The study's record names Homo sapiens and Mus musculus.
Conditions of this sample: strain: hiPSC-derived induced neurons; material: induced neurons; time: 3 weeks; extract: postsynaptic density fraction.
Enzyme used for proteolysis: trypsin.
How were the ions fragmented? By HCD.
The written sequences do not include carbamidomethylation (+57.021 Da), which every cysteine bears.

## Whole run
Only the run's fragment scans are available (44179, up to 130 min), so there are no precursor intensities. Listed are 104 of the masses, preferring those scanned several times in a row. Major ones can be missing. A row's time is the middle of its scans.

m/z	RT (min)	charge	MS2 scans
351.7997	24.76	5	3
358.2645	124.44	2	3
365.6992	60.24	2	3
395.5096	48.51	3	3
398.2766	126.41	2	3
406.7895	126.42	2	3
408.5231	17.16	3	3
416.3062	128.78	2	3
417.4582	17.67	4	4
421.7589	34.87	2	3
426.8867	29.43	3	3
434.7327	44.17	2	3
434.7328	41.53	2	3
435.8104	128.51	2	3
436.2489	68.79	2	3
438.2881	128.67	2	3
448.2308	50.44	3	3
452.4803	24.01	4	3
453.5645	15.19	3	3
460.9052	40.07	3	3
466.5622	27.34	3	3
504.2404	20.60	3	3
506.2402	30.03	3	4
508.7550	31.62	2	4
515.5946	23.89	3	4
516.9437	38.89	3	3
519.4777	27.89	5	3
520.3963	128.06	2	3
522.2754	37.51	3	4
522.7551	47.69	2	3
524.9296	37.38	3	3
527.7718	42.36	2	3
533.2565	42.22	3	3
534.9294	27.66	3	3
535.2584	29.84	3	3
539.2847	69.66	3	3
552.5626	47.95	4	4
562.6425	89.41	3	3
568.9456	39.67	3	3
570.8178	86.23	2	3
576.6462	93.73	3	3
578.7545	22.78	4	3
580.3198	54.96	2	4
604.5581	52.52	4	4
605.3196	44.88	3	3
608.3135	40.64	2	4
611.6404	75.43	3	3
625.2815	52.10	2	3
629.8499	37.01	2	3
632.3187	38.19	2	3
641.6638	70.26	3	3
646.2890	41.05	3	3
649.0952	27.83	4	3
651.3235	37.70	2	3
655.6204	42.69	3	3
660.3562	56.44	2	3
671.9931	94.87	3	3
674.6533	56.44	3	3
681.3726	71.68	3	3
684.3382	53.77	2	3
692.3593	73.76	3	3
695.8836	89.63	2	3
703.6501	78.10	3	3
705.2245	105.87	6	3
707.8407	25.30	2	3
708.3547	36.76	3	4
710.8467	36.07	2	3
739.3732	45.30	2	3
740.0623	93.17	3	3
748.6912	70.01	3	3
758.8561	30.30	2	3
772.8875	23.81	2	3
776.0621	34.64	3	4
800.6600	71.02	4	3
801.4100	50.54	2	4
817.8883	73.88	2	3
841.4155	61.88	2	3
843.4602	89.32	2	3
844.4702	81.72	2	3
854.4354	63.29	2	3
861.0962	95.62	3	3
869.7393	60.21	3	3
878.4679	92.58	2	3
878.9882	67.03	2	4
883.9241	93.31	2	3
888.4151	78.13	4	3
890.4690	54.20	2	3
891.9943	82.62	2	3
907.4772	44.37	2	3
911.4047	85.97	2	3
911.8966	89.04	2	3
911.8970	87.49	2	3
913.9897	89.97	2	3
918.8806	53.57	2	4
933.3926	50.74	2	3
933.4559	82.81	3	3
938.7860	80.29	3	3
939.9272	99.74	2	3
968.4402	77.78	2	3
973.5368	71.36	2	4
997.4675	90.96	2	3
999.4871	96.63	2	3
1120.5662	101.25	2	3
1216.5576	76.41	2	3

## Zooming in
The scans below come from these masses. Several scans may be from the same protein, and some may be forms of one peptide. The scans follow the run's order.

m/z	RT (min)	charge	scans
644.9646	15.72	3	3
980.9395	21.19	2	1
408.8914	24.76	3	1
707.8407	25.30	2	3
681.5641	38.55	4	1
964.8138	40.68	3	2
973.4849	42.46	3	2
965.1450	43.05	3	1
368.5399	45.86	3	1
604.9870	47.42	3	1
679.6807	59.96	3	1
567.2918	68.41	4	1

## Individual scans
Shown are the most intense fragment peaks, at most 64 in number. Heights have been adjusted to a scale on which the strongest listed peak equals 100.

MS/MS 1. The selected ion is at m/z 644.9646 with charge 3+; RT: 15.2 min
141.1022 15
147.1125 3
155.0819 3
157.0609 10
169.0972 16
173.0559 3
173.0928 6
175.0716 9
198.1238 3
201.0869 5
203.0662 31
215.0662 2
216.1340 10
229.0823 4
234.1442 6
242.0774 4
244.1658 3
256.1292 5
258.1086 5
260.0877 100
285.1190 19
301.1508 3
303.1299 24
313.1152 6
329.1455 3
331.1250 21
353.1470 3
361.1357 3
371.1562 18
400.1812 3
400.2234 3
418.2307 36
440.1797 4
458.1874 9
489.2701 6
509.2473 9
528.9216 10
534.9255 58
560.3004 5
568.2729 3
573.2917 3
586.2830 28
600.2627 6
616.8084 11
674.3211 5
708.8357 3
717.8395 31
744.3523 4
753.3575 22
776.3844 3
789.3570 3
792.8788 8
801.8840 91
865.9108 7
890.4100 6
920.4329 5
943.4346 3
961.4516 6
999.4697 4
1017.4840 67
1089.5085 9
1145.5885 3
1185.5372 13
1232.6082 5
Top candidate: SDGAPASDSKPGSSEAAPSSK
Certainty: 0.99
Source protein: Brain acid soluble protein 1 (BASP1, P80723)
Peak assignments: 141.1022 = AP-28 internal, 147.1125 = y1, 155.0819 = PG internal, 169.0972 = AP internal, 173.0559 = DG internal, 175.0716 = a2, 203.0662 = b2, 216.1340 = y2-18, 234.1442 = y2, 242.0774 = b3-18, 256.1292 = PAS internal, 260.0877 = b3, 303.1299 = a4, 313.1152 = b4-18, 331.1250 = b4, 361.1357 = ASDS internal, 371.1562 = PASD internal, 400.2234 = y4-18, 418.2307 = y4, 458.1874 = PASDS internal, 489.2701 = y5, 509.2473 = y11^2, 560.3004 = y6, 573.2917 = y12^2, 586.2830 = PASDSK internal, 616.8084 = y13^2, 674.3211 = y14^2, 708.8357 = y15-18^2, 717.8395 = y15^2, 744.3523 = y16-18^2, 753.3575 = y16^2, 776.3844 = y8, 792.8788 = y17-18^2, 801.8840 = y17^2, 865.9108 = y19^2, 920.4329 = y10, 999.4697 = y11-18, 1017.4840 = y11, 1145.5885 = y12, 1232.6082 = y13
Apparently also in the isolation window: AEGAATEEEGTPK [z=2] - 201.0869 = b2, 244.1658 = y2, 258.1086 = b3, 329.1455 = b4, 400.1812 = b5, 789.3570 = y7, 890.4100 = y8, 961.4516 = y9, 1089.5085 = y11

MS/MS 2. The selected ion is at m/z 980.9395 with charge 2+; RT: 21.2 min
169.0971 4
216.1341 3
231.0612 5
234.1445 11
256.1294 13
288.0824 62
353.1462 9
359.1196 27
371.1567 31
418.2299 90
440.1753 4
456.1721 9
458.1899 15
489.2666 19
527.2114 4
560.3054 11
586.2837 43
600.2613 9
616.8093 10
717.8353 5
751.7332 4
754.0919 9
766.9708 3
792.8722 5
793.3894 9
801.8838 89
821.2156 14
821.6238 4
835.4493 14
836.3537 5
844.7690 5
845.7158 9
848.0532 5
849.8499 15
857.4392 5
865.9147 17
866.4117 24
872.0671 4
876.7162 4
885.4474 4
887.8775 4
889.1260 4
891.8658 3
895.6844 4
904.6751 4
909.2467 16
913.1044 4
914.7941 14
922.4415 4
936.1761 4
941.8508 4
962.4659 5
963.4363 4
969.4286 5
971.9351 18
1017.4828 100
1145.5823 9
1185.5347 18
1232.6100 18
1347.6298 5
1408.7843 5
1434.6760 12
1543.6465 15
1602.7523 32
Compared with scan 1, this peptide measures about 27.99 Da heavier. Recurring here: that scan's y6, y11, y12, y13, y13^2, y15^2, y17^2 and y19^2. Shifted by that mass: that scan's b2 to 231.0612, b3 to 288.0824, b4 to 359.1196.
Top candidate: (fo)-SDGAPASDSKPGSSEAAPSSK
Certainty: 0.60
Other contenders: S(fo)DGAPASDSKPGSSEAAPSSK, probability 0.25
Source protein: Brain acid soluble protein 1 (BASP1, P80723)
Peak assignments (first sequence): 169.0971 = AP internal, 216.1341 = y2-18, 231.0612 = b2, 234.1445 = y2, 256.1294 = PAS internal, 288.0824 = b3, 359.1196 = b4, 371.1567 = PASD internal, 418.2299 = y4, 456.1721 = b5, 458.1899 = PASDS internal, 489.2666 = y5, 527.2114 = b6, 560.3054 = y6, 586.2837 = PASDSK internal, 616.8093 = y13^2, 717.8353 = y15^2, 792.8722 = y17-18^2, 801.8838 = y17^2, 865.9147 = y19^2, 866.4117 = y19^2 iso1, 971.9351 = precursor-18^2, 1017.4828 = y11, 1145.5823 = y12, 1232.6100 = y13, 1347.6298 = y14, 1434.6760 = y15, 1543.6465 = b17, 1602.7523 = y17

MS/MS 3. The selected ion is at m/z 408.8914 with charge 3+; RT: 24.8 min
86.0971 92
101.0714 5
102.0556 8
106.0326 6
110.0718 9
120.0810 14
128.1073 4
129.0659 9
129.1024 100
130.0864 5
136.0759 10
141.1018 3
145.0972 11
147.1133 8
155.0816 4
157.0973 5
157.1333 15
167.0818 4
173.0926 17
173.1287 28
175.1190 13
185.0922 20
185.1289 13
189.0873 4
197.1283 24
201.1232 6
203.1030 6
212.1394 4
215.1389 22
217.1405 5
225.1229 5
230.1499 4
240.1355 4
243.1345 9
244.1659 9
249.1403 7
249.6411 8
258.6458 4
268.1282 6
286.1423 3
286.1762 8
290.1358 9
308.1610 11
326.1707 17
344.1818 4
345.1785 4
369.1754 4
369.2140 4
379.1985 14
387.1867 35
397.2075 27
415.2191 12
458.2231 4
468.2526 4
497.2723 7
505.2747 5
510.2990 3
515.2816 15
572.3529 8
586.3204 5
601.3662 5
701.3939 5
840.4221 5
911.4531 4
Top candidate: no reliable match

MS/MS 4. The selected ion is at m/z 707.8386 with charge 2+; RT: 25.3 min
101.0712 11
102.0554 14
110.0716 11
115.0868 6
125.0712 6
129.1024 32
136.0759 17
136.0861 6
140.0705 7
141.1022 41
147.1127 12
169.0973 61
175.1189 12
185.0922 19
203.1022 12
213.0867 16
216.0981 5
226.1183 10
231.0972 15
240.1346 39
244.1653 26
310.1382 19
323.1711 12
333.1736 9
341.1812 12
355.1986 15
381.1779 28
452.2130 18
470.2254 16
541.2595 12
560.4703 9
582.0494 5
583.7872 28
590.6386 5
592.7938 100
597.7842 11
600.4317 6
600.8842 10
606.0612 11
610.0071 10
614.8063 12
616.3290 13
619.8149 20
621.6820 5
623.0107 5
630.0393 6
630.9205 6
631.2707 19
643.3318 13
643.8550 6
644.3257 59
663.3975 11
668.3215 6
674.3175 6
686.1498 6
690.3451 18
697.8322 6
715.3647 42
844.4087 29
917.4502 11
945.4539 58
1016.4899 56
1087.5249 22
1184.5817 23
Top candidate: ETPAATEAPS(fo)STPK
Certainty: 0.35
Other contenders: ETPAATEAPSS(fo)TPK, probability 0.35; ETPAATEAPSST(fo)PK, probability 0.15
Source protein: Brain acid soluble protein 1 (BASP1, P80723)
Peak assignments (first sequence): 102.0554 = a1, 129.1024 = y1-18, 141.1022 = PA-28 internal, 147.1127 = y1, 169.0973 = PA internal, 203.1022 = a2, 213.0867 = b2-18, 231.0972 = b2, 240.1346 = PAA internal, 244.1653 = y2, 310.1382 = b3-18, 341.1812 = TPAA internal, 381.1779 = b4-18, 452.2130 = b5-18, 470.2254 = b5, 541.2595 = PAATEA internal, 583.7872 = y12-18^2, 592.7938 = y12^2, 644.3257 = y6, 715.3647 = y7, 844.4087 = y8, 945.4539 = y9, 1016.4899 = y10, 1087.5249 = y11, 1184.5817 = y12

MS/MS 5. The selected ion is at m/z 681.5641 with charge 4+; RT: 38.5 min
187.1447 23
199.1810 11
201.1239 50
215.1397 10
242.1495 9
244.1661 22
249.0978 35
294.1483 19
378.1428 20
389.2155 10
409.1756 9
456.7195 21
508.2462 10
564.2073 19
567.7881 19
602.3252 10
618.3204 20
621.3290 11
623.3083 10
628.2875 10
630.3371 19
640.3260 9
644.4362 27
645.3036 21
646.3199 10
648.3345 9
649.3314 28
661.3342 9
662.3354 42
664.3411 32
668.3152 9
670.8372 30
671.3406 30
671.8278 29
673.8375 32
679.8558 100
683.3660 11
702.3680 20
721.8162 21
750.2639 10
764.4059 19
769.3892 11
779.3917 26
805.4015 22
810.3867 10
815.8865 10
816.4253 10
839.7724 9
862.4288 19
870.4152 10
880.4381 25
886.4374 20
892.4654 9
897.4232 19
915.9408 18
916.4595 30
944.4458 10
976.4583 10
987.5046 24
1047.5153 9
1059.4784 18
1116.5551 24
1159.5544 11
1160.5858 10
Top candidate: AKHTQENCETWGVNGETGTLVDM(ox)K isolated at M+2
Certainty: 0.75
Other contenders: AKHTQENCETWGVN(deam)GETGTLVDM(ox)K isolated at M+1, probability 0.10
Source protein: T-complex protein 1 subunit gamma (CCT3, P49368)
Peak assignments (first sequence): 294.1483 = y2, 409.1756 = y3, 508.2462 = y4, 621.3290 = y5, 640.3260 = y12^2, 721.8162 = b12^2, 779.3917 = y7, 862.4288 = y8-18, 880.4381 = y8, 1116.5551 = y11-64

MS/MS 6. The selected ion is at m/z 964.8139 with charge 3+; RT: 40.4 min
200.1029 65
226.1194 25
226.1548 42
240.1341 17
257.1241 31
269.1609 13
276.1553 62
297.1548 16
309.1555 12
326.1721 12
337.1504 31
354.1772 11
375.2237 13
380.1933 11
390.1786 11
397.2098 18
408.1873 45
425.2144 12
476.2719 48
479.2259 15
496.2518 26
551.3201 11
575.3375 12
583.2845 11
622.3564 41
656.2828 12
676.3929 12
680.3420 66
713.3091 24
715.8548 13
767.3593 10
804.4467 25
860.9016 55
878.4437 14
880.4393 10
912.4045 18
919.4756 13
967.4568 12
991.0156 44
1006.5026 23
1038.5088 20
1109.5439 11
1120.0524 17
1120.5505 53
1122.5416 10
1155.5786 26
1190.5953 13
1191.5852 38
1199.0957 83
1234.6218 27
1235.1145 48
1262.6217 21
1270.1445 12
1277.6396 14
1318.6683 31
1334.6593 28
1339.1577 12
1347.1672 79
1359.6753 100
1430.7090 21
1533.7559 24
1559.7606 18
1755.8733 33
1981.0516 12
Top candidate: AQGPAASAEEPKPVEAPAANSDQTVTVKE
Certainty: 0.99
Source protein: Brain acid soluble protein 1 (BASP1, P80723)
Peak assignments: 200.1029 = b2, 226.1194 = GPA internal, 226.1548 = PK internal, 240.1341 = PAA internal, 257.1241 = b3, 276.1553 = y2, 297.1548 = GPAA internal, 326.1721 = PVE internal, 337.1504 = b4-17, 354.1772 = b4, 375.2237 = y3, 397.2098 = PVEA internal, 408.1873 = b5-17, 425.2144 = b5, 476.2719 = y4, 479.2259 = b6-17, 496.2518 = b6, 551.3201 = PKPVE internal, 575.3375 = y5, 583.2845 = b7, 622.3564 = PKPVEA internal, 676.3929 = y6, 680.3420 = y13^2, 715.8548 = y14^2, 804.4467 = y7, 878.4437 = y17^2, 912.4045 = b10, 919.4756 = y8, 991.0156 = y19^2, 1006.5026 = y9, 1120.0524 = y21^2, 1120.5505 = y10, 1155.5786 = y22^2, 1191.5852 = y11, 1199.0957 = y23^2, 1262.6217 = y12, 1318.6683 = y26^2, 1347.1672 = y27^2, 1359.6753 = y13, 1430.7090 = y14, 1533.7559 = b16, 1559.7606 = y15, 1755.8733 = y17

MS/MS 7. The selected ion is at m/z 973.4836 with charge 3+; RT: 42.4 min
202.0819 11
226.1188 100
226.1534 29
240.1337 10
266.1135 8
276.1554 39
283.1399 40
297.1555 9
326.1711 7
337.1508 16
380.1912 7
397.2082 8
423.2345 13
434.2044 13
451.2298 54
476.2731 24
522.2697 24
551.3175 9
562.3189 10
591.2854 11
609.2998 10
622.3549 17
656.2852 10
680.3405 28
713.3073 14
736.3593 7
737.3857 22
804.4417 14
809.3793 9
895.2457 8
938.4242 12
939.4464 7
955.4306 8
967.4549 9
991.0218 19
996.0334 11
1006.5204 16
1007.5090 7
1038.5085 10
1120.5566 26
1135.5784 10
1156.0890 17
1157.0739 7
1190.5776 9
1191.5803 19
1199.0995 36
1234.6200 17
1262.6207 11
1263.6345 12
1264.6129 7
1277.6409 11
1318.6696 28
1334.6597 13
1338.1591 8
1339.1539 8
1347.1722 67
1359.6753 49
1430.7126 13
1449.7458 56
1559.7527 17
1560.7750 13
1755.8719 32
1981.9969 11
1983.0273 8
Against scan 6, the neutral mass is about 26.01 Da heavier. Shared peaks include scan 6's y11, y12, y14, y17, y19^2, y23^2, y26^2 and y27^2. Moved by the same mass: scan 6's b2 to 226.1188, b3 to 283.1399, b4 to 380.1912, b5 to 451.2298, b6 to 522.2697.
Top candidate: (+26)-AQGPAASAEEPKPVEAPAANSDQTVTVKE
Certainty: 0.90
Source protein: Brain acid soluble protein 1 (BASP1, P80723)
Peak assignments: 202.0819 = NS internal, 226.1188 = b2, 226.1534 = PK internal, 240.1337 = PAA internal, 266.1135 = b3-17, 276.1554 = y2, 283.1399 = b3, 297.1555 = GPAA internal, 326.1711 = PVE internal, 380.1912 = b4, 397.2082 = PVEA internal, 423.2345 = a5, 434.2044 = b5-17, 451.2298 = b5, 476.2731 = y4, 522.2697 = b6, 551.3175 = PKPVE internal, 591.2854 = b7-18, 609.2998 = b7, 622.3549 = PKPVEA internal, 680.3405 = b8, 736.3593 = b15-17^2, 804.4417 = y7, 809.3793 = b9, 938.4242 = b10, 991.0218 = y19^2, 1006.5204 = y9, 1120.5566 = y10, 1190.5776 = y23-17^2, 1191.5803 = y11, 1199.0995 = y23^2, 1234.6200 = y24^2, 1262.6207 = y12, 1263.6345 = y12 iso1, 1318.6696 = y26^2, 1338.1591 = y27-18^2, 1347.1722 = y27^2, 1359.6753 = b14, 1430.7126 = y14, 1559.7527 = b16, 1755.8719 = y17, 1981.9969 = b21-18

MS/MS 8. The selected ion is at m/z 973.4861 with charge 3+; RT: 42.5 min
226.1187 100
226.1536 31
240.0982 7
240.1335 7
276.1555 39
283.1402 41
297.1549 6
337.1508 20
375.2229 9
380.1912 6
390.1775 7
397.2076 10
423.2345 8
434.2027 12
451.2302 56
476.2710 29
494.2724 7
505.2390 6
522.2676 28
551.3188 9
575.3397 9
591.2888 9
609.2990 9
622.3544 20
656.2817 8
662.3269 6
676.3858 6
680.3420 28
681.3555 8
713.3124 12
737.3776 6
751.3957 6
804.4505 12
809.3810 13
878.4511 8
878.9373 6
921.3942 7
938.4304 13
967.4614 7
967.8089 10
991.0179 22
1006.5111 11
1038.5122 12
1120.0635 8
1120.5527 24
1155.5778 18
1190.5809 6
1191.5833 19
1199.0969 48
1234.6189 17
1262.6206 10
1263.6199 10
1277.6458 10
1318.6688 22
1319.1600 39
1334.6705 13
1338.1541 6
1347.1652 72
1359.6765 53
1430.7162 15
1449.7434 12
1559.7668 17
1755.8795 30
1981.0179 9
Same precursor as scan 7 and at about the same time. Recurring here: scan 7's y12, y14, y17, y19^2, y23^2, y24^2, y26^2 and y27^2.
Top candidate: (+26)-AQGPAASAEEPKPVEAPAANSDQTVTVKE
Certainty: 0.90
Source protein: Brain acid soluble protein 1 (BASP1, P80723)
Peak assignments: 226.1187 = b2, 226.1536 = PK internal, 240.1335 = PAA internal, 276.1555 = y2, 283.1402 = b3, 297.1549 = GPAA internal, 375.2229 = y3, 380.1912 = b4, 397.2076 = PVEA internal, 423.2345 = a5, 434.2027 = b5-17, 451.2302 = b5, 476.2710 = y4, 494.2724 = a6, 505.2390 = b6-17, 522.2676 = b6, 551.3188 = PKPVE internal, 575.3397 = y5, 591.2888 = b7-18, 609.2990 = b7, 622.3544 = PKPVEA internal, 662.3269 = b8-18, 676.3858 = y6, 680.3420 = b8, 804.4505 = y7, 809.3810 = b9, 878.4511 = y17^2, 921.3942 = b10-17, 938.4304 = b10, 967.8089 = precursor-17^3, 991.0179 = y19^2, 1006.5111 = y9, 1120.0635 = y21^2, 1120.5527 = y10, 1155.5778 = y22^2, 1190.5809 = y23-17^2, 1191.5833 = y11, 1199.0969 = y23^2, 1234.6189 = y24^2, 1262.6206 = y12, 1263.6199 = b26-18^2, 1318.6688 = y26^2, 1319.1600 = y26^2 iso1, 1338.1541 = y27-18^2, 1347.1652 = y27^2, 1359.6765 = b14, 1430.7162 = y14, 1559.7668 = b16, 1755.8795 = y17, 1981.0179 = y19

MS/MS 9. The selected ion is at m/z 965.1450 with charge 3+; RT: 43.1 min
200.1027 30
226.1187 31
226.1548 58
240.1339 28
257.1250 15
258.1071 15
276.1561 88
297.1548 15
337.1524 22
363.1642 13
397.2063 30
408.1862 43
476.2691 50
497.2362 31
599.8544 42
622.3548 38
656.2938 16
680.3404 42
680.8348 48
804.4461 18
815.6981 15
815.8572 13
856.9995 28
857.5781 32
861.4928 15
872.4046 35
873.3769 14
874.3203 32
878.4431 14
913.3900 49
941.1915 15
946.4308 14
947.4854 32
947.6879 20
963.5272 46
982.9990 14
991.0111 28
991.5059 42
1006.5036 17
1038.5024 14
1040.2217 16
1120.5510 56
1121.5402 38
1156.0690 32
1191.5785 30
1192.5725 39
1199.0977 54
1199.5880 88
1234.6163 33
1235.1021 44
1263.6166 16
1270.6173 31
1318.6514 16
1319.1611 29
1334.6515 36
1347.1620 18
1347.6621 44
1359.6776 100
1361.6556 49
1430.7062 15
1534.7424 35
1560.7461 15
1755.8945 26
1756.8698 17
Top candidate: not identified

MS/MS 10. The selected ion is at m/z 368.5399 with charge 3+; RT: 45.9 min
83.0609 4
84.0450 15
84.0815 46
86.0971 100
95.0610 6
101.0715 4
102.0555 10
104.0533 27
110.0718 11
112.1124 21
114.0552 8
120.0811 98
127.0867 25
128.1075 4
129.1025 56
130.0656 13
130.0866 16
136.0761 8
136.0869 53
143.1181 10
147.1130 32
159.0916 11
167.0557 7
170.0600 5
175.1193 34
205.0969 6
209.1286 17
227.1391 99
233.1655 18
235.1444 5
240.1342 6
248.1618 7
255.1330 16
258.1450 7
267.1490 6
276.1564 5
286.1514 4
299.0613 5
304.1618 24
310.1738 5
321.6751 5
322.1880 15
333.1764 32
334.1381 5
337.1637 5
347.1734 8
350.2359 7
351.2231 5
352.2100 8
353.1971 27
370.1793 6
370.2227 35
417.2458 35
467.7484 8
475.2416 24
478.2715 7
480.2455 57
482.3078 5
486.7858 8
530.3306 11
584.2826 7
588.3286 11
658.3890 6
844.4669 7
Top candidate: MKWQLLER
Certainty: 0.99
Source protein: Kinesin-like protein KIF21A (KIF21A, Q7Z4S6)
Peak assignments: 84.0450 = immonium E-18, 84.0815 = immonium K-17, 86.0971 = immonium L/I, 101.0715 = immonium Q, 102.0555 = immonium E, 104.0533 = immonium M, 159.0916 = immonium W, 175.1193 = y1, 209.1286 = y3^2, 286.1514 = y2-18, 304.1618 = y2, 417.2458 = y3, 478.2715 = y7-17^2, 486.7858 = y7^2, 530.3306 = y4, 658.3890 = y5, 844.4669 = y6

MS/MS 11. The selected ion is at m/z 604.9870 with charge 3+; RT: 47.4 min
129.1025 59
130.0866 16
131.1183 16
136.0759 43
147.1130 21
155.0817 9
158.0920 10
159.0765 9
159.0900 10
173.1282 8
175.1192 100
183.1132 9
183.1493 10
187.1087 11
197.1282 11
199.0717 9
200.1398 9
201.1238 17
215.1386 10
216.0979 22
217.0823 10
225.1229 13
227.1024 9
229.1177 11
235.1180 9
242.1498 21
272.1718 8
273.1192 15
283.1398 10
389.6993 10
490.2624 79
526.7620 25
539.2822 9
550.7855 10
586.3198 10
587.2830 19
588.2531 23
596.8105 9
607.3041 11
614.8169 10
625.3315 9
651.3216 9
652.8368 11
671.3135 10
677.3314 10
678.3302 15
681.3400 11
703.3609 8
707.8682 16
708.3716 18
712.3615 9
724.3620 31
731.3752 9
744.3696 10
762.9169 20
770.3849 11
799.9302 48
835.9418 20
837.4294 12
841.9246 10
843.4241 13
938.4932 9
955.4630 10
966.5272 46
Top candidate: KKYPYWPHQPIENL
Certainty: 0.35
Source protein: ATP synthase peripheral stalk subunit d, mitochondrial (ATP5PD, O75947), if the peptide is right
Peak assignments: 129.1025 = b2^2, 136.0759 = immonium Y, 159.0900 = immonium W, 229.1177 = y2-17, 550.7855 = b8^2, 614.8169 = b9^2

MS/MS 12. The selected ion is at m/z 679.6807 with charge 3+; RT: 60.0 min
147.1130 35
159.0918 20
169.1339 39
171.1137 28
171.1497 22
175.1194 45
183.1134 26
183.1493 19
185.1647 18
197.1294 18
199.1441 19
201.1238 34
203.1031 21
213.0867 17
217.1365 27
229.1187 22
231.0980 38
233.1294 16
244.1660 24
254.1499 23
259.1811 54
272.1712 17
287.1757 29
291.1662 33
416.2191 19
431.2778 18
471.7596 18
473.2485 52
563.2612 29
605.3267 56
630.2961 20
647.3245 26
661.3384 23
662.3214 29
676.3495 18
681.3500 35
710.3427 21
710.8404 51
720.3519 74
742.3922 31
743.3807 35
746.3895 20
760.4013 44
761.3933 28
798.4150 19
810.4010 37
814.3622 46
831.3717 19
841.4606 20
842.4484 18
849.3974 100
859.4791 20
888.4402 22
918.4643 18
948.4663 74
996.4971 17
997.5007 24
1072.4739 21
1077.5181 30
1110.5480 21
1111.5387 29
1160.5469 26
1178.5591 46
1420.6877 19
Top candidate: QKGADFLVTEVENGGSLGSK isolated at M+1
Certainty: 0.85
Source protein: Pyruvate kinase PKM (PKM, P14618)
Peak assignments: 147.1130 = y1, 291.1662 = y3, 471.7596 = b9-18^2, 605.3267 = y7, 630.2961 = b6-17, 647.3245 = b6, 742.3922 = b7-18, 743.3807 = b7-17, 760.4013 = b7, 841.4606 = b8-18, 842.4484 = b8-17, 859.4791 = b8, 1160.5469 = y12-17

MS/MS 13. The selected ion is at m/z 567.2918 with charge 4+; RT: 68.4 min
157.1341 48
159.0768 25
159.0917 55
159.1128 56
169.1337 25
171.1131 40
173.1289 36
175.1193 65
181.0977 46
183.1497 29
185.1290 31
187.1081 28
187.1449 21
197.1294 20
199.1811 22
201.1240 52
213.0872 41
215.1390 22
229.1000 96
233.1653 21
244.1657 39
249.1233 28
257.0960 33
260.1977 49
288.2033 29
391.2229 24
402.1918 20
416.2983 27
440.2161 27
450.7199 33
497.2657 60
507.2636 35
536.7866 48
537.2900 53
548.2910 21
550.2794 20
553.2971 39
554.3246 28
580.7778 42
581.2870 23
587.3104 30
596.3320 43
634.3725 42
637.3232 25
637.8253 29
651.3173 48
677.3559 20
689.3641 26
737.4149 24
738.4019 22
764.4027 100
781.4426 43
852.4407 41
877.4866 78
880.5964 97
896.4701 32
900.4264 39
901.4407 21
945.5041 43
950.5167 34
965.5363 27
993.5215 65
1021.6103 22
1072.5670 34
Top candidate: (ac)-AFPHRPDAPELPDFSMLKR
Certainty: 0.90
Source protein: Vacuolar protein sorting-associated protein 33B (VPS33B, Q9H267)
Peak assignments: 175.1193 = y1, 391.2229 = y6^2, 416.2983 = y3, 497.2657 = y8^2, 580.7778 = b10^2, 634.3725 = y5, 637.3232 = b11^2, 637.8253 = b11^2 iso1, 781.4426 = y6, 896.4701 = y7, 993.5215 = y8

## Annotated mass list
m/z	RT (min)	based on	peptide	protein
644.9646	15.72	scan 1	SDGAPASDSKPGSSEAAPSSK	BASP1
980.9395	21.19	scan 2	(fo)-SDGAPASDSKPGSSEAAPSSK (site uncertain)	BASP1
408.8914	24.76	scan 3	unknown	-
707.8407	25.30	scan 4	ETPAATEAPS(fo)STPK (site uncertain)	BASP1
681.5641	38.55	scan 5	AKHTQENCETWGVNGETGTLVDM(ox)K isolated at M+2 (uncertain)	CCT3
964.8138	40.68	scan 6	AQGPAASAEEPKPVEAPAANSDQTVTVKE	BASP1
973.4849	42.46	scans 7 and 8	(+26)-AQGPAASAEEPKPVEAPAANSDQTVTVKE	BASP1
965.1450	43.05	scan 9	unknown	-
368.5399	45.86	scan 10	MKWQLLER	KIF21A
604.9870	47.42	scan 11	KKYPYWPHQPIENL (only a guess)	ATP5PD, if the peptide is right
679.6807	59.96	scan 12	QKGADFLVTEVENGGSLGSK isolated at M+1	PKM
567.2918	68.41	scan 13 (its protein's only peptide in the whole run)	(ac)-AFPHRPDAPELPDFSMLKR	VPS33B (rests on one peptide)

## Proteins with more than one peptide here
- Scans 1, 2, 4, 6, 7 and 8: 3 peptides of Brain acid soluble protein 1 (BASP1, P80723). These scans cover residues 164-227 of its 227 residues.